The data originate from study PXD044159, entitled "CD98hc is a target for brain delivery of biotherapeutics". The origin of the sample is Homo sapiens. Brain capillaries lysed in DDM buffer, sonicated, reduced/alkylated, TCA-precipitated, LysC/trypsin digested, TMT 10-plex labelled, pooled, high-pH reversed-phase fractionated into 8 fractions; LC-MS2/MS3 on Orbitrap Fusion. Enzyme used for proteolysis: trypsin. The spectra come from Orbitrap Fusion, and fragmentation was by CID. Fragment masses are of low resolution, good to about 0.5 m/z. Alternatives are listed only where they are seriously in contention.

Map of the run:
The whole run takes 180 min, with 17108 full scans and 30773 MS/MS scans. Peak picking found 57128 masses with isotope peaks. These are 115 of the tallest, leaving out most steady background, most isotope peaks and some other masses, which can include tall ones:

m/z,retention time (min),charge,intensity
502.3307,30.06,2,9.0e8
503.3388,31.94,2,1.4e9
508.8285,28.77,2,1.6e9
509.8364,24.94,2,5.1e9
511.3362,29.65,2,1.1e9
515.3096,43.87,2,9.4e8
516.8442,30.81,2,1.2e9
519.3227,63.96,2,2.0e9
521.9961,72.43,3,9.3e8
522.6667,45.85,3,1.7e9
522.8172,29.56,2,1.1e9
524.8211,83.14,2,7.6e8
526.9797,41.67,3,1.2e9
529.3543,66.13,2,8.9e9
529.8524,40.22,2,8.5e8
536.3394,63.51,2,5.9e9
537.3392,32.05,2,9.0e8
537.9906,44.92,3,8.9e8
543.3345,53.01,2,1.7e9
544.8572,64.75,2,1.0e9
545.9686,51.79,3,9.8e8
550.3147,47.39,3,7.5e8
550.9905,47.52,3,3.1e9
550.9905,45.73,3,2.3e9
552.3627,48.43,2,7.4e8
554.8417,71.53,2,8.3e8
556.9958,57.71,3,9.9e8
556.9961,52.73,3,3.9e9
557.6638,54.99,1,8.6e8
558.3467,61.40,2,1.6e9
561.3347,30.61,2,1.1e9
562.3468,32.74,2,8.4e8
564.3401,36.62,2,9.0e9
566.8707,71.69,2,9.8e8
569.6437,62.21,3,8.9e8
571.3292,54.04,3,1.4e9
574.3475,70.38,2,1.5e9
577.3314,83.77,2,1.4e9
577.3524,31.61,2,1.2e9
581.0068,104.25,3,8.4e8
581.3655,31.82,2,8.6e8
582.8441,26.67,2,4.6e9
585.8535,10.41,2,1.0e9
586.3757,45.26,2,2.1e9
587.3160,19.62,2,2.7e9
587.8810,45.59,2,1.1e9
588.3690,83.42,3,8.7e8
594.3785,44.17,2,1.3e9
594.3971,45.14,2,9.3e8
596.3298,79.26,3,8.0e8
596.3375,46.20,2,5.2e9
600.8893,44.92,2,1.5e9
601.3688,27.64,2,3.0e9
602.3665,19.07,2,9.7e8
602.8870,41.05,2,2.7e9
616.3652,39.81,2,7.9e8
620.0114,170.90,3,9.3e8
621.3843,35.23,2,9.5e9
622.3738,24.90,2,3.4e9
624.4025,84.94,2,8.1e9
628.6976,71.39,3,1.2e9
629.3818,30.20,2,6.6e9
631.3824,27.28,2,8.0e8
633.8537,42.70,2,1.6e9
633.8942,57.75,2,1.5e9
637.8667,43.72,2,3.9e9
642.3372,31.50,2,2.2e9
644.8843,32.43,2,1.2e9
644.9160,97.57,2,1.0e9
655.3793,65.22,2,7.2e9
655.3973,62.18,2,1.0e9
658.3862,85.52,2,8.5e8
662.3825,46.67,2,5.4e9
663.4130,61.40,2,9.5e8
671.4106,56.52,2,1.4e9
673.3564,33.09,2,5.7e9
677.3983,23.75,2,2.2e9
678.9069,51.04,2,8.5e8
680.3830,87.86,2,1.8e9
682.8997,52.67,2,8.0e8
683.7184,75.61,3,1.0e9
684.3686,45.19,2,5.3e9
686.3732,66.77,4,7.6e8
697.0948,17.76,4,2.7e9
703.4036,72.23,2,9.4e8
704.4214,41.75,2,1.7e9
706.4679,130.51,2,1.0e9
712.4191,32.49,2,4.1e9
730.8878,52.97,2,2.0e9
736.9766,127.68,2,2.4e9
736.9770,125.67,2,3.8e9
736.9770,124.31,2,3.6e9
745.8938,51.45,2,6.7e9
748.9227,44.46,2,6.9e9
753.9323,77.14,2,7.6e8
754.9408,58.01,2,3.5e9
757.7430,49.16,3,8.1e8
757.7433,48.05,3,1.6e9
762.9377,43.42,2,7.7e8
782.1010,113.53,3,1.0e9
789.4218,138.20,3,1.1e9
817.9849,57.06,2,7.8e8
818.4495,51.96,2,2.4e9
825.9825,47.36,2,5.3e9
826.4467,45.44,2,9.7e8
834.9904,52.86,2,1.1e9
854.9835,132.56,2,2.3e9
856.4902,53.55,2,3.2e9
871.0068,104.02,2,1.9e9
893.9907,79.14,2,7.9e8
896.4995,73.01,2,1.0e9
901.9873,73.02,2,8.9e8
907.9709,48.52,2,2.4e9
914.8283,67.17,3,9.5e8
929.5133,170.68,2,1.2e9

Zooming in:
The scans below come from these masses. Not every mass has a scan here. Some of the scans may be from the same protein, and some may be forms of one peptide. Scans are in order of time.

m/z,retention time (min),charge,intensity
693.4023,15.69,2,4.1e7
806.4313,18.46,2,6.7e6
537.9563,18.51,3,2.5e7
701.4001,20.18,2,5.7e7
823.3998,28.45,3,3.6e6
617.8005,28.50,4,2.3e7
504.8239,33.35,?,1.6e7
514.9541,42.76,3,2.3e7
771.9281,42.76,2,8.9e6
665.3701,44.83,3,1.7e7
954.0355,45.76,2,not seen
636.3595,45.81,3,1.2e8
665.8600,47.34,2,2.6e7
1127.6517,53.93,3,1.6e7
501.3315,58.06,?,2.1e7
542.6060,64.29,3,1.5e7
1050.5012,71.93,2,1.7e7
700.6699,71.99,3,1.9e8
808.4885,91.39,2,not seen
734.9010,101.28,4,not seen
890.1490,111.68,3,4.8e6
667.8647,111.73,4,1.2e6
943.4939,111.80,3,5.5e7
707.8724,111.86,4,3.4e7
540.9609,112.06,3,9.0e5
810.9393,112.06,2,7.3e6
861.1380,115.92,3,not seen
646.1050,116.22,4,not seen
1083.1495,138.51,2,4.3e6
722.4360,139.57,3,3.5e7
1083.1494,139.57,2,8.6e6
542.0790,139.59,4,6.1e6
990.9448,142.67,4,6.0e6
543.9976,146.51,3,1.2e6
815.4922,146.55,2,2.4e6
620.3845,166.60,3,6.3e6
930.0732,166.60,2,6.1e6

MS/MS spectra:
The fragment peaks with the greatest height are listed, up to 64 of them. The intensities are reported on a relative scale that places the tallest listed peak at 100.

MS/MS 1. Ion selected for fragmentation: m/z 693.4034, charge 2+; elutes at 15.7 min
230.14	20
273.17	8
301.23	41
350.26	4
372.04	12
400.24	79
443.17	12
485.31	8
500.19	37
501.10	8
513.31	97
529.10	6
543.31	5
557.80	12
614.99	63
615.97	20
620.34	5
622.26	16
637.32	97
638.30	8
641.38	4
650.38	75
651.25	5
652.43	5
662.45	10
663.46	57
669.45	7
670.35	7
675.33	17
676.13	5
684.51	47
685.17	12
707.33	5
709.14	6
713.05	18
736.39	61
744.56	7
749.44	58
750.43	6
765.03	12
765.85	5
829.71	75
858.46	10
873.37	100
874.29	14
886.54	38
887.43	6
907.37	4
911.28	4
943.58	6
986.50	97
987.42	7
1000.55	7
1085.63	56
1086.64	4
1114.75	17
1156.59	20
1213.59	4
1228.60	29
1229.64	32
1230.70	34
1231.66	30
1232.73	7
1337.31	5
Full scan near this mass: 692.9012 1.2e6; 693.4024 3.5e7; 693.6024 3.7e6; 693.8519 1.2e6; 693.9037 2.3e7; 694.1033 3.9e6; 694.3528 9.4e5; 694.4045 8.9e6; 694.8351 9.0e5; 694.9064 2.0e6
Fragment annotation: 273.17 a1, 301.23 b1, 400.24 b2, 443.17 y5, 485.31 a3, 500.19 y6, 501.10 y6 13C, 513.31 b3, 543.31 y11++, 557.80 b10++, 620.34 y7-NH3, 622.26 a4, 637.32 y7, 638.30 y7 13C, 650.38 b4, 651.25 b4 13C, 684.51 precursor-H2O++, 685.17 precursor-NH3++, 736.39 y8, 749.44 b5, 750.43 b5 13C, 858.46 a6, 873.37 y9, 874.29 y9 13C, 886.54 b6, 887.43 b6 13C, 943.58 b7, 986.50 y10, 987.42 y10 13C, 1000.55 b8, 1085.63 y11, 1114.75 b10
Putative IDs:
1. [+229.1629]-AVLHVHGGGGPR | 99%
Source protein: Basement membrane-specific heparan sulfate proteoglycan core protein (HSPG2, P98160)

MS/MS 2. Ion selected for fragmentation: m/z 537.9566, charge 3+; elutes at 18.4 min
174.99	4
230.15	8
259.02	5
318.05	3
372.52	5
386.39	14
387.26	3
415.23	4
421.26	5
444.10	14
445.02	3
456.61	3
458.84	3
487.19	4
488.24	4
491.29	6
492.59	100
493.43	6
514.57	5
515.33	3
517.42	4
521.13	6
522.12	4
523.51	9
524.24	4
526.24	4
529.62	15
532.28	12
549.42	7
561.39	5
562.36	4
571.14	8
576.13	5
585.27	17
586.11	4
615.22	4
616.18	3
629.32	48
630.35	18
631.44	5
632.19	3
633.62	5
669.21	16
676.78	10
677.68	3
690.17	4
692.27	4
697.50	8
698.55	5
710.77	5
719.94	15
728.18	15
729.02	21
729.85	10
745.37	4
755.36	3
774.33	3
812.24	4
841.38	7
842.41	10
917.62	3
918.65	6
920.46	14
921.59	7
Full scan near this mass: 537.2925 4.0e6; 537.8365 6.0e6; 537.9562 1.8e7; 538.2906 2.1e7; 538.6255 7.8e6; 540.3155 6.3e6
Fragment annotation: 174.99 y1, 386.39 b4++, 421.26 y8++, 444.10 y4, 445.02 y4 13C, 487.19 b2, 492.59 b6++, 532.28 precursor-H2O+++, 585.27 b8++, 615.22 b3, 629.32 y6, 630.35 y6 13C, 669.21 b10++, 841.38 y8
Putative IDs:
1. [+229.1629]-AWQRPDGQPATR | 99%
Source protein: Basement membrane-specific heparan sulfate proteoglycan core protein (HSPG2, P98160)

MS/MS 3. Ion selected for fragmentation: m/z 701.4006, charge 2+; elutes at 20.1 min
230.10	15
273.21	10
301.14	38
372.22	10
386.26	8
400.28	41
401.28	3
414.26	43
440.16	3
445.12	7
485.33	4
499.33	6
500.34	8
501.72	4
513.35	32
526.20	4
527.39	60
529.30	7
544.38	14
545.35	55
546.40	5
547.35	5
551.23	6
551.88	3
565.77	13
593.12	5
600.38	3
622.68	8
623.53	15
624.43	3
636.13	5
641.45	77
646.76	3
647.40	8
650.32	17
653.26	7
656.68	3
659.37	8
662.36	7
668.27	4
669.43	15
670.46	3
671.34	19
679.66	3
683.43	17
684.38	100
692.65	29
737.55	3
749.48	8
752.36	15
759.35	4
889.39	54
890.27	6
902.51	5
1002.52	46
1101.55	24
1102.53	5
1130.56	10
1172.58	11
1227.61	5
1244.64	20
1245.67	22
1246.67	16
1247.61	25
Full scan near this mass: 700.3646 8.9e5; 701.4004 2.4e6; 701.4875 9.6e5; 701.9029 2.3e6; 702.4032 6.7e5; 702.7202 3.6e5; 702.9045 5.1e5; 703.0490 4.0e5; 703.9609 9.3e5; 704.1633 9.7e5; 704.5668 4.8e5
Relative to scan 1, this peptide measures about 15.99 Da heavier. The peaks in common include scan 1's b1, b2, b3, b4, b5 and y6. Shifted by that mass, divided by the ion's charge: scan 1's b6 to 902.51, b10 to 1130.56, b10++ to 565.77, y7 to 653.26, y8 to 752.36.
Fragment annotation: 273.21 a1, 301.14 b1, 372.22 a2, 386.26 y4, 400.28 b2, 401.28 b2 13C, 445.12 y9++, 485.33 a3, 500.34 y6, 501.72 y10++, 513.35 b3, 551.23 y11++, 565.77 b10++, 650.32 b4, 653.26 y7, 692.65 precursor-H2O++, 749.48 b5, 752.36 y8, 889.39 y9, 890.27 y9 13C, 902.51 b6, 1002.52 y10, 1101.55 y11, 1102.53 y11 13C, 1130.56 b10, 1227.61 b11
Putative IDs:
1. [+229.1629]-AVLHVH[+15.9949]GGGGPR | 90%
Source protein: Basement membrane-specific heparan sulfate proteoglycan core protein (HSPG2, P98160)

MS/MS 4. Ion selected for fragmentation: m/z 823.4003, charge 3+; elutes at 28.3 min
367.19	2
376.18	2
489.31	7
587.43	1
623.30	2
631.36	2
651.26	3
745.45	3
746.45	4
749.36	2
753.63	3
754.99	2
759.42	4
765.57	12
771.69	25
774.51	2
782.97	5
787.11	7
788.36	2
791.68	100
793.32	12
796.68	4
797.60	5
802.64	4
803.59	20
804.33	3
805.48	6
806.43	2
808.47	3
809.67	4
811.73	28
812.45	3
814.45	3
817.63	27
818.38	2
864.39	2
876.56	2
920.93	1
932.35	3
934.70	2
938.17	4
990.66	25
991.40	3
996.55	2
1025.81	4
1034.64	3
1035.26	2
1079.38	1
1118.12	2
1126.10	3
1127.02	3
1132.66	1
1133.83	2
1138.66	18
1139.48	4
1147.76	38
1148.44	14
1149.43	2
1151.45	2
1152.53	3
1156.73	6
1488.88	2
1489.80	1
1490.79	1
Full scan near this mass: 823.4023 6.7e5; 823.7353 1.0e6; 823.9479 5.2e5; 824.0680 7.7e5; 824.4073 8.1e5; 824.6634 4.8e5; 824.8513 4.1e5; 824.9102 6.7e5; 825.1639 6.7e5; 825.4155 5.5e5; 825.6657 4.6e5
Fragment annotation: 765.57 b18+++, 793.32 a6, 803.59 b6-H2O, 817.63 precursor-H2O+++, 990.66 b15++, 1138.66 b18-H2O++, 1147.76 b18++
Putative IDs:
1. [+229.1629]-ATATSC[+57.0215]RPC[+57.0215]PC[+57.0215]PYIDASRR | 90%
Source protein: Basement membrane-specific heparan sulfate proteoglycan core protein (HSPG2, P98160)

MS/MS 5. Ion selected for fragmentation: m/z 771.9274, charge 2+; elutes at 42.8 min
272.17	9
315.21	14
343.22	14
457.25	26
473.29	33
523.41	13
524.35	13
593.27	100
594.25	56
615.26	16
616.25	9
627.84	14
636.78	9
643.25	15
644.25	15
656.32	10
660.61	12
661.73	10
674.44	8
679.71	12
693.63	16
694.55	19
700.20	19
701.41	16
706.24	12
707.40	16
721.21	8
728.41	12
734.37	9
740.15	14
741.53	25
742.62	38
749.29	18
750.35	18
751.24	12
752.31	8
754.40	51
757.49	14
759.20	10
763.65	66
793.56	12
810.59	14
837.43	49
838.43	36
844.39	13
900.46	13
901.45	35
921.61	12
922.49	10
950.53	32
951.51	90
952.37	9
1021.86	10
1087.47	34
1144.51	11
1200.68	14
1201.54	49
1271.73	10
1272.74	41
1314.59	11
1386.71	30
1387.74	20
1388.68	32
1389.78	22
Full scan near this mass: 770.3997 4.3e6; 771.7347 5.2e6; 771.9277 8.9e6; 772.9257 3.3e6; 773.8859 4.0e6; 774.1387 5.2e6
Fragment annotation: 272.17 y2, 315.21 a1, 343.22 b1, 457.25 b2, 593.27 y5, 615.26 a3, 643.25 b3, 706.24 y6, 837.43 b5, 900.46 y8, 950.53 b6, 1200.68 y10, 1271.73 b9
Putative IDs:
1. [+229.1629]-LNWGHIPSHPR | 99%
Source protein: Basement membrane-specific heparan sulfate proteoglycan core protein (HSPG2, P98160)

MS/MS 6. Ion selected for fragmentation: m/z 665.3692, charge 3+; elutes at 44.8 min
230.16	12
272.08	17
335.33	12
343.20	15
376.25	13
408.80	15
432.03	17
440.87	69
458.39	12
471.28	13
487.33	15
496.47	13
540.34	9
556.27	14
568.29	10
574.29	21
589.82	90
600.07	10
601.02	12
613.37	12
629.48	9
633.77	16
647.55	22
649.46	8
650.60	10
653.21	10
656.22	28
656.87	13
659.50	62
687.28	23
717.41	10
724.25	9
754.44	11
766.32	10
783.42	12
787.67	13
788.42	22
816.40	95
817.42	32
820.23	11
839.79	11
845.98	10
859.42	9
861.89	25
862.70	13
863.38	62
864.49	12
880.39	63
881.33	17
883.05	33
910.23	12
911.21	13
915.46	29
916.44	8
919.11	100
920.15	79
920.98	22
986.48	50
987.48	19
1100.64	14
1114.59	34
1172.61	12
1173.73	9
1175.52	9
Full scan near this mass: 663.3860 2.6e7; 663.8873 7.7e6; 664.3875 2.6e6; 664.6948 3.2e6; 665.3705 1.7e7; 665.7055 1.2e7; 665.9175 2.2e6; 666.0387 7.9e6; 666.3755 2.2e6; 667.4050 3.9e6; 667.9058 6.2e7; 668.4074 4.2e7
Fragment annotation: 272.08 y2, 440.87 y8++, 487.33 b3, 540.34 y10++, 556.27 b4-H2O, 574.29 b4, 589.82 y11++, 659.50 precursor-H2O+++, 687.28 b5, 754.44 y14++, 766.32 y7-NH3, 783.42 y7, 788.42 a6, 816.40 b6, 817.42 b6 13C, 861.89 b15++, 880.39 y8, 881.33 y8 13C, 915.46 b7, 916.44 b7 13C, 986.48 b8, 987.48 b8 13C, 1114.59 b9
Putative IDs:
1. [+229.1629]-SAVSLEVAQPGPSNRPR | 99%
Source protein: Basement membrane-specific heparan sulfate proteoglycan core protein (HSPG2, P98160)

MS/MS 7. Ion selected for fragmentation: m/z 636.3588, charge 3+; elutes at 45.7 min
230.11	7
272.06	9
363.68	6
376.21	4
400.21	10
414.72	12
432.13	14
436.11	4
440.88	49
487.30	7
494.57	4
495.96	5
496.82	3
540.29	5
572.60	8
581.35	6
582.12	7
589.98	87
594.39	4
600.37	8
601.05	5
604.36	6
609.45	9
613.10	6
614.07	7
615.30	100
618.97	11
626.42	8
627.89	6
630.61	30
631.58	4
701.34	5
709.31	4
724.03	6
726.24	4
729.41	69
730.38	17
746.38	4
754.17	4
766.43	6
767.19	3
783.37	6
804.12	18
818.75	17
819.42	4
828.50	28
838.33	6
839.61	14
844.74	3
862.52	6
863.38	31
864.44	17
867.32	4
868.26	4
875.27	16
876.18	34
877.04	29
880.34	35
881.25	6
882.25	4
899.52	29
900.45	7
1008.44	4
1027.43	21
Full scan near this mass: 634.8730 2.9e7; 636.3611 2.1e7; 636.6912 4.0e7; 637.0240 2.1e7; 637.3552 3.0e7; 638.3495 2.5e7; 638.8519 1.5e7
Relative to scan 6, the neutral mass is about 87.03 Da lighter. Shared peaks include scan 6's y2, y7, y8, y8++, y10++ and y11++. Shifted by that mass: scan 6's b3 to 400.21 (b2 here), b4 to 487.30 (b3 here), b5 to 600.37 (b4 here), b6 to 729.41 (b5 here), b7 to 828.50 (b6 here).
Fragment annotation: 272.06 y2, 363.68 y6++, 400.21 b2, 414.72 b6++, 440.88 y8++, 487.30 b3, 540.29 y10++, 589.98 y11++, 600.37 b4, 630.61 precursor-H2O+++, 709.31 y6-NH3, 729.41 b5, 730.38 b5 13C, 783.37 y7, 804.12 y15++, 818.75 b14++, 828.50 b6, 863.38 y8-NH3, 864.44 y8-NH3 13C, 880.34 y8, 881.25 y8 13C, 899.52 b7, 900.45 b7 13C, 1008.44 y9, 1027.43 b8
Putative IDs:
1. [+229.1629]-AVSLEVAQPGPSNRPR | 99%
Source protein: Basement membrane-specific heparan sulfate proteoglycan core protein (HSPG2, P98160)

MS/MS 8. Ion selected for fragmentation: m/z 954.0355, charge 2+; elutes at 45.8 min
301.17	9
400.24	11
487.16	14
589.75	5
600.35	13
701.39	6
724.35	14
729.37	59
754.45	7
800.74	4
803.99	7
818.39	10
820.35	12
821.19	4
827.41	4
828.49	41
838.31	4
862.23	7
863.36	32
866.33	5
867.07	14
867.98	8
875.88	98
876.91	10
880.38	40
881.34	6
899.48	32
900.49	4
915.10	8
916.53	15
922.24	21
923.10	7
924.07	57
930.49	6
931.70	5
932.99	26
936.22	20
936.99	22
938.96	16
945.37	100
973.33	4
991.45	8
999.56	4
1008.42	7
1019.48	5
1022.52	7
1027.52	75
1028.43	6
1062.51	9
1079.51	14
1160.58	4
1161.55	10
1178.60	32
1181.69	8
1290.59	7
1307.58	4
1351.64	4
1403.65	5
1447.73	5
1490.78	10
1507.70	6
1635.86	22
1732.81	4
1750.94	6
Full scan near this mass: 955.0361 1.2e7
Same neutral mass as scan 7, in a different charge state and at about the same time. The peaks in common include scan 7's b6, b7, b8, b14++, y8, y9, y11++ and y15++.
Fragment annotation: 301.17 b1, 400.24 b2, 487.16 b3, 589.75 y11++, 600.35 b4, 701.39 a5, 729.37 b5, 754.45 y14++, 803.99 y15++, 818.39 b14++, 828.49 b6, 863.36 y8-NH3, 867.07 b15++, 880.38 y8, 881.34 y8 13C, 899.48 b7, 900.49 b7 13C, 945.37 precursor-H2O++, 991.45 y9-NH3, 999.56 a8, 1008.42 y9, 1027.52 b8, 1028.43 b8 13C, 1062.51 y10-NH3, 1079.51 y10, 1160.58 y11-H2O, 1161.55 y11-NH3, 1178.60 y11, 1181.69 b10, 1290.59 y12-NH3, 1307.58 y12, 1403.65 y13-NH3, 1490.78 y14-NH3, 1507.70 y14, 1635.86 b14, 1732.81 b15
Putative IDs:
1. [+229.1629]-AVSLEVAQPGPSNRPR | 99%
Source protein: Basement membrane-specific heparan sulfate proteoglycan core protein (HSPG2, P98160)

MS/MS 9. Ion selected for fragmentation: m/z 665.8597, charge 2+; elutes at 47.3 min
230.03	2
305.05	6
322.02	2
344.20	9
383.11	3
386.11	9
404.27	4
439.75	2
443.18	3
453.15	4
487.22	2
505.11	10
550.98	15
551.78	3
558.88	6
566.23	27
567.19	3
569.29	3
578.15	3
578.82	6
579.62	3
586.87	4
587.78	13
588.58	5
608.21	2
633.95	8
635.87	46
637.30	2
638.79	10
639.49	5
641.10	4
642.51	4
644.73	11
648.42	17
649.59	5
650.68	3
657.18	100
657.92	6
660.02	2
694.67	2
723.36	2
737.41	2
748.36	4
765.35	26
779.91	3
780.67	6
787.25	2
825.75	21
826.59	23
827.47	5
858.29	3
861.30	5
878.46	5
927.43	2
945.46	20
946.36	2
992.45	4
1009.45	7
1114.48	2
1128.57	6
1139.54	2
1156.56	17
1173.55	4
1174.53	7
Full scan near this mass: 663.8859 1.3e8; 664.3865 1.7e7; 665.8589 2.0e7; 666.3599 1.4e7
Fragment annotation: 305.05 y2-NH3, 322.02 y2, 386.11 b1, 453.15 y3, 505.11 b6++, 566.23 y4, 567.19 y4 13C, 608.21 a3, 657.18 precursor-H2O++, 748.36 b4-NH3, 765.35 b4, 858.29 y6, 861.30 b5-NH3, 878.46 b5, 927.43 y7-H2O, 945.46 y7, 946.36 y7 13C, 992.45 b6-NH3, 1009.45 b6, 1128.57 a7, 1139.54 b7-NH3, 1156.56 b7
Putative IDs:
1. [+229.1629]-RSYEIMFR | 99%
Source protein: Basement membrane-specific heparan sulfate proteoglycan core protein (HSPG2, P98160)

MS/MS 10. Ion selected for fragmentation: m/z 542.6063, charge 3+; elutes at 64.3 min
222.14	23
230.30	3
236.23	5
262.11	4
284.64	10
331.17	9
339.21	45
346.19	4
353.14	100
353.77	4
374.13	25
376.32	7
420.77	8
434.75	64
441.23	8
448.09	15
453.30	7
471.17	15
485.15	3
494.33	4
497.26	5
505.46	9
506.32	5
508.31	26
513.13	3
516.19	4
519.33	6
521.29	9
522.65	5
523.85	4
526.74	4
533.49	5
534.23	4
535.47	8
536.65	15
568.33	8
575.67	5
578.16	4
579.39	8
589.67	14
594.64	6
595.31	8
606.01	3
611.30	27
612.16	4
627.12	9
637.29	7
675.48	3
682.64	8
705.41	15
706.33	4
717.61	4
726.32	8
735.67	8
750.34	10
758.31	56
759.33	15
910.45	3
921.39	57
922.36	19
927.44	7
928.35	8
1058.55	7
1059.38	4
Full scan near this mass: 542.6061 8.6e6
Fragment annotation: 262.11 y2, 284.64 b4++, 346.19 a2, 353.14 b5++, 374.13 b2, 434.75 b6++, 448.09 y3, 471.17 b3, 508.31 b7++, 536.65 precursor-H2O+++, 568.33 b4, 578.16 y8++, 589.67 b8++, 611.30 y4, 612.16 y4 13C, 627.12 y9++, 705.41 b5, 706.33 b5 13C, 726.32 b10++, 758.31 y5, 759.33 y5 13C, 921.39 y6, 922.36 y6 13C, 1058.55 y7, 1059.38 y7 13C
Putative IDs:
1. [+229.1629]-GSPPHYFYWSR | 99%
Source protein: Basement membrane-specific heparan sulfate proteoglycan core protein (HSPG2, P98160)

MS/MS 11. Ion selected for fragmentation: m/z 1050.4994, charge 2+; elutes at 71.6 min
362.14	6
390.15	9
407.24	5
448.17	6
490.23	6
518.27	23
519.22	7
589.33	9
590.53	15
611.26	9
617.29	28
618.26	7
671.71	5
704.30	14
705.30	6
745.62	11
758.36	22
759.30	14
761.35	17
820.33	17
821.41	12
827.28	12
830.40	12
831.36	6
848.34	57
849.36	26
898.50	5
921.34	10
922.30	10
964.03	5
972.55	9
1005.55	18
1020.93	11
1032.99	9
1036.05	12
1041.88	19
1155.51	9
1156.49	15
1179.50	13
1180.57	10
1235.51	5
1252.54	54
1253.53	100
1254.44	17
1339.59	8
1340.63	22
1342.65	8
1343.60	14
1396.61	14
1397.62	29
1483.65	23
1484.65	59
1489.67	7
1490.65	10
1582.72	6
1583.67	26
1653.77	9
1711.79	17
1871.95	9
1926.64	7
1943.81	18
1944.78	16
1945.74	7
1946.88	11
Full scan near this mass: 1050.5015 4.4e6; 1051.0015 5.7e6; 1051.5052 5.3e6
Relative to scan 10, the neutral mass is about 474.19 Da heavier. Shared peaks include that scan's y3, y4, y5 and y6. Shifted by that mass, divided by the ion's charge: that scan's b2 to 848.34 (b6 here), b5 to 1179.50 (b9 here), b6++ to 671.71 (b10++ here).
Fragment annotation: 362.14 a1, 390.15 b1, 448.17 y3, 490.23 a2, 518.27 b2, 519.22 b2 13C, 589.33 a3, 611.26 y4, 617.29 b3, 618.26 b3 13C, 671.71 b10++, 704.30 b4, 705.30 b4 13C, 758.36 y5, 759.30 y5 13C, 761.35 b5, 820.33 a6, 830.40 b6-H2O, 848.34 b6, 849.36 b6 13C, 921.34 y6, 1155.51 y8, 1179.50 b9, 1180.57 b9 13C, 1235.51 y9-NH3, 1252.54 y9, 1339.59 y10, 1342.65 b10, 1396.61 y11, 1483.65 y12, 1489.67 b11, 1582.72 y13
Putative IDs:
1. [+229.1629]-C[+57.0215]QVSGSPPHYFYWSR | 99%
Source protein: Basement membrane-specific heparan sulfate proteoglycan core protein (HSPG2, P98160)

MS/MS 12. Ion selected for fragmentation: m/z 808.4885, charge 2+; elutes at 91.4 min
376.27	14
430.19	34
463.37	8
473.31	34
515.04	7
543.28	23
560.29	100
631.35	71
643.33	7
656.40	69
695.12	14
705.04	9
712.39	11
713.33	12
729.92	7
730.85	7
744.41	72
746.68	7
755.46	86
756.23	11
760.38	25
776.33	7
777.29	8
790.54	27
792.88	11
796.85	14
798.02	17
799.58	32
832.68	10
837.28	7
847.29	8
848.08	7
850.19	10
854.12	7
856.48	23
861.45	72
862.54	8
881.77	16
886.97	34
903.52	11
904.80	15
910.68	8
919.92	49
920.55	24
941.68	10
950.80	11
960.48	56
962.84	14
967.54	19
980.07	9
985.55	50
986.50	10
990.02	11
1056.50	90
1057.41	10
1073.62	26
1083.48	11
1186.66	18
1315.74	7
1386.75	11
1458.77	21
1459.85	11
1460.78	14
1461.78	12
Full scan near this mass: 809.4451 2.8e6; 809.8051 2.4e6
Fragment annotation: 376.27 y1, 430.19 b2, 463.37 y2, 543.28 b3, 560.29 y3, 631.35 y4, 656.40 b4, 755.46 b5, 760.38 y5, 799.58 precursor-H2O++, 856.48 b6, 861.45 y6, 862.54 y6 13C, 960.48 y7, 967.54 b7-H2O, 985.55 b7, 986.50 b7 13C, 1056.50 b8, 1057.41 b8 13C, 1073.62 y8, 1186.66 y9, 1315.74 y10
Putative IDs:
1. [+229.1629]-AELLVTEAPSK[+229.1629] | 99%
Source protein: Basement membrane-specific heparan sulfate proteoglycan core protein (HSPG2, P98160)

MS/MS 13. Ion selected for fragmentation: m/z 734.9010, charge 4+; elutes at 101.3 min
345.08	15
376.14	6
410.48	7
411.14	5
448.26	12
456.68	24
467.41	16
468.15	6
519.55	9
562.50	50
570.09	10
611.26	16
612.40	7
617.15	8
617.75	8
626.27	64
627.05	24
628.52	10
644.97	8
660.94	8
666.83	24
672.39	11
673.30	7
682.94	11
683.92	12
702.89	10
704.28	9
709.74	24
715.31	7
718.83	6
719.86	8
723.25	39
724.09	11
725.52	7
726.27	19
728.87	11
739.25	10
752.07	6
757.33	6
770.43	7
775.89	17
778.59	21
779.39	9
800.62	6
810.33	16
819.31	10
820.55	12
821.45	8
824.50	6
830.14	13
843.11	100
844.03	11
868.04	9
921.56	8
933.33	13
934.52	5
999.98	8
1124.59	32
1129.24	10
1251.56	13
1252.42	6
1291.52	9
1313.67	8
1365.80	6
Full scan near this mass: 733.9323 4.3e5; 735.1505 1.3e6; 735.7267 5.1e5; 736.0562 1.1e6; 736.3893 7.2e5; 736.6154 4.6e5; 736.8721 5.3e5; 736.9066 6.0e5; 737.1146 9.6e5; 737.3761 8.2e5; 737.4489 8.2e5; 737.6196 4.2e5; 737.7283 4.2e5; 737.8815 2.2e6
Fragment annotation: 411.14 b2-H2O, 448.26 y3, 519.55 b13+++, 562.50 b14+++, 611.26 y4, 612.40 y4 13C, 626.27 y10++, 628.52 b16+++, 644.97 b10++, 666.83 b17+++, 715.31 y18+++, 719.86 b12-H2O++, 728.87 b12++, 739.25 y5, 775.89 y13++ or b20+++, 778.59 b13++, 810.33 y6, 824.50 y14++, 843.11 b14++, 868.04 b22+++, 1129.24 y20++, 1251.56 y10, 1252.42 y10 13C
Putative IDs:
1. [+229.1629]-AQIHGGILRLPAVEPTDQAQYLC[+57.0215]R with an M+1 precursor | 99%
Source protein: Basement membrane-specific heparan sulfate proteoglycan core protein (HSPG2, P98160)

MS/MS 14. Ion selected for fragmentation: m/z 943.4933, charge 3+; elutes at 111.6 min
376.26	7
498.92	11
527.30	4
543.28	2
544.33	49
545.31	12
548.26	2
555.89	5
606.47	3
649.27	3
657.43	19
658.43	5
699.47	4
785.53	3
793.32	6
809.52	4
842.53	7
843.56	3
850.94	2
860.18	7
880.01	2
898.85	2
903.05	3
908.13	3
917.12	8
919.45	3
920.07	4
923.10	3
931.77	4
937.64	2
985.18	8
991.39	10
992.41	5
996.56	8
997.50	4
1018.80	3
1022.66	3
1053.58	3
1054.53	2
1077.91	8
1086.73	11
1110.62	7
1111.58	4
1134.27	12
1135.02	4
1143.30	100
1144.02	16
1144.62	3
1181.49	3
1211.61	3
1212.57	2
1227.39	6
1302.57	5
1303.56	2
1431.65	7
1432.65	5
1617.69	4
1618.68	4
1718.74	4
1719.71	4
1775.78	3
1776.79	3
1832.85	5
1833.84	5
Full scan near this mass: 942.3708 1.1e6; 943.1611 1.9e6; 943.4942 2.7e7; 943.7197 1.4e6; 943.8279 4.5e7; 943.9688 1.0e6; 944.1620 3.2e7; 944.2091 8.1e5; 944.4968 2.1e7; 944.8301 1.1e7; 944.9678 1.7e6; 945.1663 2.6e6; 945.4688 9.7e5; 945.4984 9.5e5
Fragment annotation: 376.26 y1, 498.92 y8++, 544.33 y3, 545.31 y3 13C, 548.26 b3, 555.89 y10++, 606.47 y11++, 649.27 b4, 657.43 y4, 658.43 y4 13C, 699.47 y12++, 785.53 y5, 793.32 b6, 809.52 b13++, 842.53 y6, 843.56 y6 13C, 850.94 b14-H2O++, 917.12 b16++, 919.45 y16++, 985.18 b18-H2O++, 991.39 b8, 992.41 b8 13C, 996.56 y8, 997.50 y8 13C, 1018.80 y18++, 1022.66 b19++, 1053.58 y9, 1054.53 y9 13C, 1077.91 b20-H2O++ or b20-NH3++, 1086.73 b20++, 1110.62 y10, 1111.58 y10 13C, 1134.27 b21-H2O++, 1143.30 b21++, 1302.57 b11, 1303.56 b11 13C, 1431.65 b12, 1432.65 b12 13C, 1617.69 b13, 1618.68 b13 13C, 1718.74 b14, 1719.71 b14 13C, 1775.78 b15, 1776.79 b15 13C, 1832.85 b16, 1833.84 b16 13C
Putative IDs:
1. [+229.1629]-C[+57.0215]SATGSPTPTLEWTGGPGGQLPAK[+229.1629] | 99%
Source protein: Basement membrane-specific heparan sulfate proteoglycan core protein (HSPG2, P98160)

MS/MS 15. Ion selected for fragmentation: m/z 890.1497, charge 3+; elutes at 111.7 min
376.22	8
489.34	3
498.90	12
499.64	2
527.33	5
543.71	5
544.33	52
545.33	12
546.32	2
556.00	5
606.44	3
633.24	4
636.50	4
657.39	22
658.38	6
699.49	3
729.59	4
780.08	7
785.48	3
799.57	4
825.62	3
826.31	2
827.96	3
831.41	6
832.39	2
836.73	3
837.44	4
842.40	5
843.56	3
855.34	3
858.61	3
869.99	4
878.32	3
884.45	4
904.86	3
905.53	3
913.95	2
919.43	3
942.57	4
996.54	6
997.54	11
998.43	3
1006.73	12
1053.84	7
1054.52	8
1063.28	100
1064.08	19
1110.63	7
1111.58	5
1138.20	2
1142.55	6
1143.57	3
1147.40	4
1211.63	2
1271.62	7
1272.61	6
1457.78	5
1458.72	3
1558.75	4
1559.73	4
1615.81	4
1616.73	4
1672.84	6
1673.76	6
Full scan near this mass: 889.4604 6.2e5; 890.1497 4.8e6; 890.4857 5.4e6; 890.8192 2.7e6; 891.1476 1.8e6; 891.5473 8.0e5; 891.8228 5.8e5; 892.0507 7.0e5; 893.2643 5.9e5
Relative to scan 14, the neutral mass is about 160.03 Da lighter. Shared peaks include scan 14's y4, y5, y8, y8++, y10, y11++, y12++ and y16++. Shifted by that mass: that scan's b4 to 489.34 (b3 here), b6 to 633.24 (b5 here), b8 to 831.41 (b7 here), b11 to 1142.55 (b10 here), b12 to 1271.62 (b11 here).
Fragment annotation: 376.22 y1, 489.34 b3, 498.90 y8++, 544.33 y3, 545.33 y3 13C, 546.32 b4, 606.44 y11++, 633.24 b5, 636.50 b11++, 657.39 y4, 658.38 y4 13C, 699.49 y12++, 785.48 y5, 827.96 b15-H2O++, 831.41 b7, 832.39 b7 13C, 919.43 y16++, 942.57 b18++, 996.54 y8, 997.54 b19-H2O++, 1006.73 b19++, 1063.28 b20++, 1110.63 y10, 1138.20 b22-H2O++, 1142.55 b10, 1143.57 b10 13C, 1211.63 y11, 1271.62 b11, 1272.61 b11 13C, 1457.78 b12, 1458.72 b12 13C, 1558.75 b13, 1559.73 b13 13C, 1615.81 b14, 1616.73 b14 13C, 1672.84 b15, 1673.76 b15 13C
Putative IDs:
1. [+229.1629]-SATGSPTPTLEWTGGPGGQLPAK[+229.1629] | 99%
Source protein: Basement membrane-specific heparan sulfate proteoglycan core protein (HSPG2, P98160)

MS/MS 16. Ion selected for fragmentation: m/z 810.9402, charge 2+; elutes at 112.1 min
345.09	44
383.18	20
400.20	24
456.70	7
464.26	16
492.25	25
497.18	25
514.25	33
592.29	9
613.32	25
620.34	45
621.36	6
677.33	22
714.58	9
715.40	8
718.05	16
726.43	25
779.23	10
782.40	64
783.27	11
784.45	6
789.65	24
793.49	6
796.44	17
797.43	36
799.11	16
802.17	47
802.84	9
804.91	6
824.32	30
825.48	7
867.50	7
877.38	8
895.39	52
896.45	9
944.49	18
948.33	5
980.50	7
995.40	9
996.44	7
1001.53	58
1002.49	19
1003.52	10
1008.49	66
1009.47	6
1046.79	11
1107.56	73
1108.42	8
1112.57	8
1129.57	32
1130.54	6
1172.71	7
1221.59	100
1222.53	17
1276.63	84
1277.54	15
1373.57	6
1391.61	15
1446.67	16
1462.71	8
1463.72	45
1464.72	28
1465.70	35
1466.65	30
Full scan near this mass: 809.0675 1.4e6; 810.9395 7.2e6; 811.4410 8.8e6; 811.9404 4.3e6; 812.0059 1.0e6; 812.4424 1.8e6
Fragment annotation: 345.09 b1, 383.18 y3-NH3, 400.20 y3, 464.26 a2, 492.25 b2, 497.18 y4-NH3, 514.25 y4, 592.29 a3, 613.32 y5, 620.34 b3, 621.36 b3 13C, 677.33 b4, 726.43 y6, 796.44 a5, 797.43 y7, 802.17 precursor-H2O++, 824.32 b5, 825.48 b5 13C, 867.50 a6, 877.38 b6-H2O, 895.39 b6, 896.45 b6 13C, 944.49 y8, 980.50 a7, 1001.53 y9, 1002.49 y9 13C, 1008.49 b7, 1009.47 b7 13C, 1107.56 b8, 1108.42 b8 13C, 1112.57 y10-NH3, 1129.57 y10, 1130.54 y10 13C, 1221.59 b9, 1222.53 b9 13C, 1276.63 y11, 1277.54 y11 13C, 1446.67 b11
Putative IDs:
1. [+229.1629]-DFQGFALVNPQR | 99%
Source protein: Basement membrane-specific heparan sulfate proteoglycan core protein (HSPG2, P98160)

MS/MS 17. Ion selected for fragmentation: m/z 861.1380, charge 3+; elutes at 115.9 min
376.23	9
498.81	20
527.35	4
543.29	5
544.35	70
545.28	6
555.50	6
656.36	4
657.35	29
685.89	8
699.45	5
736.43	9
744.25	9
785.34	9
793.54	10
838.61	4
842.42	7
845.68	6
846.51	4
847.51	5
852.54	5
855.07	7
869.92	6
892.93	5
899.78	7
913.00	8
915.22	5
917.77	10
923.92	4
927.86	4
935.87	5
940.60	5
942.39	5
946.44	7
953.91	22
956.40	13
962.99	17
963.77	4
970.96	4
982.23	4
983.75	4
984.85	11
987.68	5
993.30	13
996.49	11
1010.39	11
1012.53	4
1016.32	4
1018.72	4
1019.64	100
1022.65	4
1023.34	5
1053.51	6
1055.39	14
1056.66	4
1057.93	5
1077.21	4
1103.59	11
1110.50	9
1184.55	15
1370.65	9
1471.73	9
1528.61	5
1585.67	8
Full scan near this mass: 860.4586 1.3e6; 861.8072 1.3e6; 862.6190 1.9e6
Against scan 15, the neutral mass is about 87.04 Da lighter. The peaks in common include that scan's y1, y3, y4, y5, y8, y8++, y10 and y12++. Shifted by that mass: that scan's b7 to 744.25 (b6 here), b10 to 1055.39 (b9 here), b11 to 1184.55 (b10 here), b12 to 1370.65 (b11 here), b13 to 1471.73 (b12 here).
Fragment annotation: 376.23 y1, 498.81 y8++, 544.35 y3, 545.28 y3 13C, 657.35 y4, 685.89 b11++, 699.45 y12++, 736.43 b12++, 744.25 b6, 785.34 y5, 793.54 b14++, 842.42 y6, 942.39 b8, 953.91 b18-H2O++, 962.99 b18++, 996.49 y8, 1018.72 y18++, 1019.64 b19++, 1053.51 y9, 1055.39 b9, 1103.59 b21++, 1110.50 y10, 1184.55 b10, 1370.65 b11, 1471.73 b12, 1528.61 b13, 1585.67 b14
Putative IDs:
1. [+229.1629]-ATGSPTPTLEWTGGPGGQLPAK[+229.1629] | 99%
Source protein: Basement membrane-specific heparan sulfate proteoglycan core protein (HSPG2, P98160)

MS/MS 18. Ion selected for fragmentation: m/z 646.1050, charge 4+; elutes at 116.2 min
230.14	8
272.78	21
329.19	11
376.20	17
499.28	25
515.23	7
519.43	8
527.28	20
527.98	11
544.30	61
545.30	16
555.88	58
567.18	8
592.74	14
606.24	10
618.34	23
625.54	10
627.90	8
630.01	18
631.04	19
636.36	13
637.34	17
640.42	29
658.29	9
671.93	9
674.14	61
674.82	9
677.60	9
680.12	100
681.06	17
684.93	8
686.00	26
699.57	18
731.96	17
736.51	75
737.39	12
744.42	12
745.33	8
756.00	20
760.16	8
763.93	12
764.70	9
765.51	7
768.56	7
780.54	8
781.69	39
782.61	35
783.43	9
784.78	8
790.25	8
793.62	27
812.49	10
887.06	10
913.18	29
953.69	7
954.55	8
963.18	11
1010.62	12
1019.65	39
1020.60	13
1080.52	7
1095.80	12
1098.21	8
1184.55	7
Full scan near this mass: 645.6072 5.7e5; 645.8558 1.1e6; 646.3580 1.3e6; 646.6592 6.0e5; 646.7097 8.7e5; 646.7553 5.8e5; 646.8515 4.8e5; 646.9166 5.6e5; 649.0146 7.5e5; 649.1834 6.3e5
The same neutral mass as scan 17, at another charge and at about the same time. Recurring here: that scan's b11++, b12++, b14++, b18++, b19++, y1, y3 and y12++.
Fragment annotation: 230.14 b3++, 272.78 y3++, 329.19 y4++, 376.20 y1, 527.28 y9++ or y3-NH3, 544.30 y3, 545.30 y3 13C, 555.88 y10++, 606.24 y11++, 640.42 y4-NH3, 686.00 b11++, 699.57 y12++, 736.51 b12++, 744.42 b6, 763.93 y13++, 768.56 y5-NH3, 793.62 b14++, 963.18 b18++, 1019.65 b19++, 1184.55 b10
Putative IDs:
1. [+229.1629]-ATGSPTPTLEWTGGPGGQLPAK[+229.1629] | 90%
Source protein: Basement membrane-specific heparan sulfate proteoglycan core protein (HSPG2, P98160)

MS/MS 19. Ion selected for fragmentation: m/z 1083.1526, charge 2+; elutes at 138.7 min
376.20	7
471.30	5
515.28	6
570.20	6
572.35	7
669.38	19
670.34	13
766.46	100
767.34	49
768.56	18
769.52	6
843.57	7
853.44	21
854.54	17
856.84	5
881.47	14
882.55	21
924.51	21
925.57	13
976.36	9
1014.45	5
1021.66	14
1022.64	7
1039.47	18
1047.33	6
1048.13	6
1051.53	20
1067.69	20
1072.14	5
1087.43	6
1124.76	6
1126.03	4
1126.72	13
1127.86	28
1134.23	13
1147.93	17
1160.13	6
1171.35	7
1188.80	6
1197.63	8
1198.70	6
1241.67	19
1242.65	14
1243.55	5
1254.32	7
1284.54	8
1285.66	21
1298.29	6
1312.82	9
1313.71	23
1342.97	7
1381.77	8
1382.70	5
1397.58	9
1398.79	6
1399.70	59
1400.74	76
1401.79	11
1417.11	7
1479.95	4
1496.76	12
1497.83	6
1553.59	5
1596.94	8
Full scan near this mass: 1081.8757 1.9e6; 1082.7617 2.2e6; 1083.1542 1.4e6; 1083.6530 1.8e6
Fragment annotation: 376.20 y1, 471.30 b2, 570.20 b3, 572.35 y3, 669.38 y4 or b4, 766.46 y5, 767.34 y5 13C, 853.44 y6, 881.47 b6, 924.51 y7, 925.57 y7 13C, 1021.66 b8-H2O, 1039.47 y8, 1126.72 b9, 1197.63 y10, 1198.70 y10 13C, 1241.67 b10, 1242.65 b10 13C, 1284.54 y11, 1312.82 b11, 1381.77 b12-H2O, 1397.58 y12, 1399.70 b12, 1496.76 y13 or b13
Putative IDs:
1. [+229.1629]-IQVVVLSASDASPPPVK[+229.1629] | 99%
Source protein: Basement membrane-specific heparan sulfate proteoglycan core protein (HSPG2, P98160)

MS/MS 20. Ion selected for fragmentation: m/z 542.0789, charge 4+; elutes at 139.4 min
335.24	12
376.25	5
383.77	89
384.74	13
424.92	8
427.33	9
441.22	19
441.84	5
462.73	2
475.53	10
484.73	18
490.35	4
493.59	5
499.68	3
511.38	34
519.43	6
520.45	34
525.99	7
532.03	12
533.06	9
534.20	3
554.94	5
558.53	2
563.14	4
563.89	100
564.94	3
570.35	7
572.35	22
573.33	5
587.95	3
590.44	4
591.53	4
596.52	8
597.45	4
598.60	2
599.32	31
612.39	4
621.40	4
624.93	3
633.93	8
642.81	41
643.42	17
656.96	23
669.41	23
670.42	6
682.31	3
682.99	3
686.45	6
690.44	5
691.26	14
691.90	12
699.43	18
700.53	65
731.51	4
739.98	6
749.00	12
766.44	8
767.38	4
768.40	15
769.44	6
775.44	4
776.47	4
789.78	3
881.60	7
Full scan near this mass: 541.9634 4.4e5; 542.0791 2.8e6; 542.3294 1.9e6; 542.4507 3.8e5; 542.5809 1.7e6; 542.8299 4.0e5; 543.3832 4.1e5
The same neutral mass as scan 19, at another charge. Shared peaks include that scan's b3, b6, y1, y3 and y5.
Fragment annotation: 335.24 y4++ or b4++, 376.25 y1, 383.77 y5++, 427.33 y6++, 441.22 b6++, 511.38 b8-H2O++ or y8-H2O++, 520.45 y8++ or b8++, 563.89 y9++ or b9++, 570.35 b3, 572.35 y3, 573.33 y3 13C, 599.32 y10++, 642.81 y11++, 656.96 b11++, 669.41 y4 or b4, 699.43 y12++, 700.53 b12++, 749.00 y13++ or b13++, 766.44 y5, 767.38 y5 13C, 768.40 b5, 769.44 b5 13C, 881.60 b6
Putative IDs:
1. [+229.1629]-IQVVVLSASDASPPPVK[+229.1629] | 99%
Source protein: Basement membrane-specific heparan sulfate proteoglycan core protein (HSPG2, P98160)

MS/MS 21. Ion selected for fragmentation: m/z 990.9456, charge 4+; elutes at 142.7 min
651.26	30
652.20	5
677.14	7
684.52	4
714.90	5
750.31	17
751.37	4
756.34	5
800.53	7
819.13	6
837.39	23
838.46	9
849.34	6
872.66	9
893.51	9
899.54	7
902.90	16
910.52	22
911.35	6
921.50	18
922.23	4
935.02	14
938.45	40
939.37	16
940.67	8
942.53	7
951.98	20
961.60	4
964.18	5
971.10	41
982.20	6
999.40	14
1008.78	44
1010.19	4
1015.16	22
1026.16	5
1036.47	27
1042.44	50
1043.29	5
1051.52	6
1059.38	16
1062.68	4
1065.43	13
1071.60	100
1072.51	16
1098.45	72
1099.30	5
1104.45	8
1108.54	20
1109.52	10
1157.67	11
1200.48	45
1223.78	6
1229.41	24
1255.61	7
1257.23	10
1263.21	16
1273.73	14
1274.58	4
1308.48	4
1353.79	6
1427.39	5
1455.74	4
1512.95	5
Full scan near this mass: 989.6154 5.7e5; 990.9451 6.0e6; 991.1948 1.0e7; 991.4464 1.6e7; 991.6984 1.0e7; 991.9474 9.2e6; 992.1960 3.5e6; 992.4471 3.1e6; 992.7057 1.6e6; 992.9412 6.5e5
Fragment annotation: 651.26 y5, 652.20 y5 13C, 750.31 y6, 751.37 y6 13C, 756.34 b5, 837.39 y7, 838.46 y7 13C, 899.54 b14++, 902.90 b21+++, 910.52 y15++, 921.50 y8-NH3, 935.02 b15++, 938.45 y8, 939.37 y8 13C, 951.98 b22+++, 971.10 b23+++, 1008.78 b24+++, 1015.16 b16++, 1042.44 b25+++, 1051.52 y9, 1071.60 b17++, 1108.54 y10, 1109.52 y10 13C, 1157.67 b28+++, 1200.48 b19++ or b29+++, 1255.61 y11, 1263.21 b31+++, 1273.73 b20++, 1353.79 b21++, 1455.74 b23++
Putative IDs:
1. [+229.1629]-GPC[+57.0215]PDGHFYLEHSAAC[+57.0215]LPC[+57.0215]FC[+57.0215]FGITSVC[+57.0215]QSTR | 99%
Source protein: Basement membrane-specific heparan sulfate proteoglycan core protein (HSPG2, P98160)

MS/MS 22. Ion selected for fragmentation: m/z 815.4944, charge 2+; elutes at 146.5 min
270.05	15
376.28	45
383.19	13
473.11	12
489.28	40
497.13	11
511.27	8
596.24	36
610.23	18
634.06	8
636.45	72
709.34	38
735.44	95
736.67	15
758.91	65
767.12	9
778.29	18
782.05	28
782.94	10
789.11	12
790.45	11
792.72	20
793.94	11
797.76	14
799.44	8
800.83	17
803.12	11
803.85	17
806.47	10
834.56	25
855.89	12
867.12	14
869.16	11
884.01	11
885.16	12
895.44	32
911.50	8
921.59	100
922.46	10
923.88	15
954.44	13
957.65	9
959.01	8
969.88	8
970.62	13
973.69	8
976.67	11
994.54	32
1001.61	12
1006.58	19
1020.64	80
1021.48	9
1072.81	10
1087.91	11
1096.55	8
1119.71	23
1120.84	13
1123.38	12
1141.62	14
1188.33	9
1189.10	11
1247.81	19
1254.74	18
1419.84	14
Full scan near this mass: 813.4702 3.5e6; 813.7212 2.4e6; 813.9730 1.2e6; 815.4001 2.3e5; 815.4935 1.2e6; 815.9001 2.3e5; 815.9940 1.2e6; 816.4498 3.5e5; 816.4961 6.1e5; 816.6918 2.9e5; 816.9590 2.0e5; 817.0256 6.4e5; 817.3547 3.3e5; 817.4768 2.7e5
Fragment annotation: 376.28 y1, 383.19 b4, 489.28 y2, 511.27 b5, 610.23 b6, 636.45 y3, 709.34 b7, 735.44 y4, 758.91 y12++, 778.29 b8-H2O, 806.47 precursor-H2O++, 834.56 y5, 895.44 b9, 921.59 y6, 922.46 y6 13C, 994.54 b10, 1020.64 y7, 1021.48 y7 13C, 1119.71 y8, 1120.84 y8 13C, 1141.62 b11, 1247.81 y9, 1254.74 b12, 1419.84 y11
Putative IDs:
1. IPGDQVVSVVFIK[+229.1629] | 99%
Source protein: Basement membrane-specific heparan sulfate proteoglycan core protein (HSPG2, P98160)

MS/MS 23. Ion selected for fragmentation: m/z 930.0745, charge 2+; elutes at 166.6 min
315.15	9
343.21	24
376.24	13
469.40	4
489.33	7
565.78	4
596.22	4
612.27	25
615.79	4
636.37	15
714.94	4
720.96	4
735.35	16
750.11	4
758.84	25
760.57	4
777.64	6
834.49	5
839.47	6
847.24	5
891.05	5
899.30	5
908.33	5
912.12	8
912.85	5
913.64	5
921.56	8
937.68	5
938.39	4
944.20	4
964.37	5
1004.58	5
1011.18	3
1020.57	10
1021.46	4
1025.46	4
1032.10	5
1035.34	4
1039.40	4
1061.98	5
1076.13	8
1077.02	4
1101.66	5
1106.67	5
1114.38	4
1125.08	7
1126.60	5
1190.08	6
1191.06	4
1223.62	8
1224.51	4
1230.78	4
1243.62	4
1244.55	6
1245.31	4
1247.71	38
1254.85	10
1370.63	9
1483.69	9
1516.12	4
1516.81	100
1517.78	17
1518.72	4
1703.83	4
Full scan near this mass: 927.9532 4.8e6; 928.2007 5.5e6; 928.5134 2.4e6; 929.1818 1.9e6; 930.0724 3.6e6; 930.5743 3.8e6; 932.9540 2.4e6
Relative to scan 22, this peptide measures about 229.16 Da heavier. Recurring here: that scan's y1, y2, y3, y4, y5, y7, y9 and y12++. Shifted by that mass: scan 22's b4 to 612.27, b6 to 839.47, b7 to 938.39, b10 to 1223.62, b11 to 1370.63.
Fragment annotation: 315.15 a1, 343.21 b1, 376.24 y1, 469.40 a3, 489.33 y2, 612.27 b4, 636.37 y3, 735.35 y4, 758.84 y12++, 834.49 y5, 839.47 b6, 938.39 b7, 1020.57 y7, 1021.46 y7 13C, 1025.46 b8, 1101.66 y8-H2O, 1106.67 b9-H2O, 1223.62 b10, 1224.51 b10 13C, 1230.78 y9-NH3, 1247.71 y9, 1370.63 b11, 1483.69 b12, 1516.81 y12, 1517.78 y12 13C
Putative IDs:
1. [+229.1629]-IPGDQVVSVVFIK[+229.1629] | 99%
Source protein: Basement membrane-specific heparan sulfate proteoglycan core protein (HSPG2, P98160)

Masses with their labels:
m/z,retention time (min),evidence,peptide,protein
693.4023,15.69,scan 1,[+229.1629]-AVLHVHGGGGPR,HSPG2
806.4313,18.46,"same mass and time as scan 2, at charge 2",[+229.1629]-AWQRPDGQPATR,HSPG2
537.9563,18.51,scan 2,[+229.1629]-AWQRPDGQPATR,HSPG2
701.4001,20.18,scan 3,[+229.1629]-AVLHVH[+15.9949]GGGGPR,HSPG2
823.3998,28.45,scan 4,[+229.1629]-ATATSC[+57.0215]RPC[+57.0215]PC[+57.0215]PYIDASRR,HSPG2
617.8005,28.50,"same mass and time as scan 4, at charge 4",[+229.1629]-ATATSC[+57.0215]RPC[+57.0215]PC[+57.0215]PYIDASRR,HSPG2
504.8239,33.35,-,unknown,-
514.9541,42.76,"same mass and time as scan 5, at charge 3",[+229.1629]-LNWGHIPSHPR,HSPG2
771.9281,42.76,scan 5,[+229.1629]-LNWGHIPSHPR,HSPG2
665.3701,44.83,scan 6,[+229.1629]-SAVSLEVAQPGPSNRPR,HSPG2
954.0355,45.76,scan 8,[+229.1629]-AVSLEVAQPGPSNRPR,HSPG2
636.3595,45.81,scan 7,[+229.1629]-AVSLEVAQPGPSNRPR,HSPG2
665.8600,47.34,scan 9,[+229.1629]-RSYEIMFR,HSPG2
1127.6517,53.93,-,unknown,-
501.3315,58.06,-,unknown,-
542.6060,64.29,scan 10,[+229.1629]-GSPPHYFYWSR,HSPG2
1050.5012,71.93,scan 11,[+229.1629]-C[+57.0215]QVSGSPPHYFYWSR,HSPG2
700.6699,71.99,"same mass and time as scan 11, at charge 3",[+229.1629]-C[+57.0215]QVSGSPPHYFYWSR,HSPG2
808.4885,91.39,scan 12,[+229.1629]-AELLVTEAPSK[+229.1629],HSPG2
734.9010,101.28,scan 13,[+229.1629]-AQIHGGILRLPAVEPTDQAQYLC[+57.0215]R with an M+1 precursor,HSPG2
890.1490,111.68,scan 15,[+229.1629]-SATGSPTPTLEWTGGPGGQLPAK[+229.1629],HSPG2
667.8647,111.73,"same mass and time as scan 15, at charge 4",[+229.1629]-SATGSPTPTLEWTGGPGGQLPAK[+229.1629],HSPG2
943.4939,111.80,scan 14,[+229.1629]-C[+57.0215]SATGSPTPTLEWTGGPGGQLPAK[+229.1629],HSPG2
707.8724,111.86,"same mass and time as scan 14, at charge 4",[+229.1629]-C[+57.0215]SATGSPTPTLEWTGGPGGQLPAK[+229.1629],HSPG2
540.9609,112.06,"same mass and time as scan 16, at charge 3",[+229.1629]-DFQGFALVNPQR,HSPG2
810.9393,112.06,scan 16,[+229.1629]-DFQGFALVNPQR,HSPG2
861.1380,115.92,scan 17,[+229.1629]-ATGSPTPTLEWTGGPGGQLPAK[+229.1629],HSPG2
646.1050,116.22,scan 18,[+229.1629]-ATGSPTPTLEWTGGPGGQLPAK[+229.1629],HSPG2
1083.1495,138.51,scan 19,[+229.1629]-IQVVVLSASDASPPPVK[+229.1629],HSPG2
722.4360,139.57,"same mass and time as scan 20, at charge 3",[+229.1629]-IQVVVLSASDASPPPVK[+229.1629],HSPG2
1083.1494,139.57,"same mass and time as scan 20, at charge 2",[+229.1629]-IQVVVLSASDASPPPVK[+229.1629],HSPG2
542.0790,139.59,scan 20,[+229.1629]-IQVVVLSASDASPPPVK[+229.1629],HSPG2
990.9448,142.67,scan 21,[+229.1629]-GPC[+57.0215]PDGHFYLEHSAAC[+57.0215]LPC[+57.0215]FC[+57.0215]FGITSVC[+57.0215]QSTR,HSPG2
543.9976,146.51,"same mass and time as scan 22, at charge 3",IPGDQVVSVVFIK[+229.1629],HSPG2
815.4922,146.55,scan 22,IPGDQVVSVVFIK[+229.1629],HSPG2
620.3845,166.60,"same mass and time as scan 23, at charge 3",[+229.1629]-IPGDQVVSVVFIK[+229.1629],HSPG2
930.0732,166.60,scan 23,[+229.1629]-IPGDQVVSVVFIK[+229.1629],HSPG2

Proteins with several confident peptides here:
- Scans 1, 2, 3, 4, 5, 6, 7, 8, 9, 10, 11, 12, 13, 14, 15, 16, 17, 18, 19, 20, 21, 22 and 23: 18 peptides of Basement membrane-specific heparan sulfate proteoglycan core protein (HSPG2, P98160). These scans cover residues 126-138, 442-452, 503-534, 806-824, 1063-1074, 1352-1363, 1457-1464, 1507-1523, 1698-1712, 1759-1769, 1887-1934, 1946-1957 and 2038-2054 of its 4391 residues.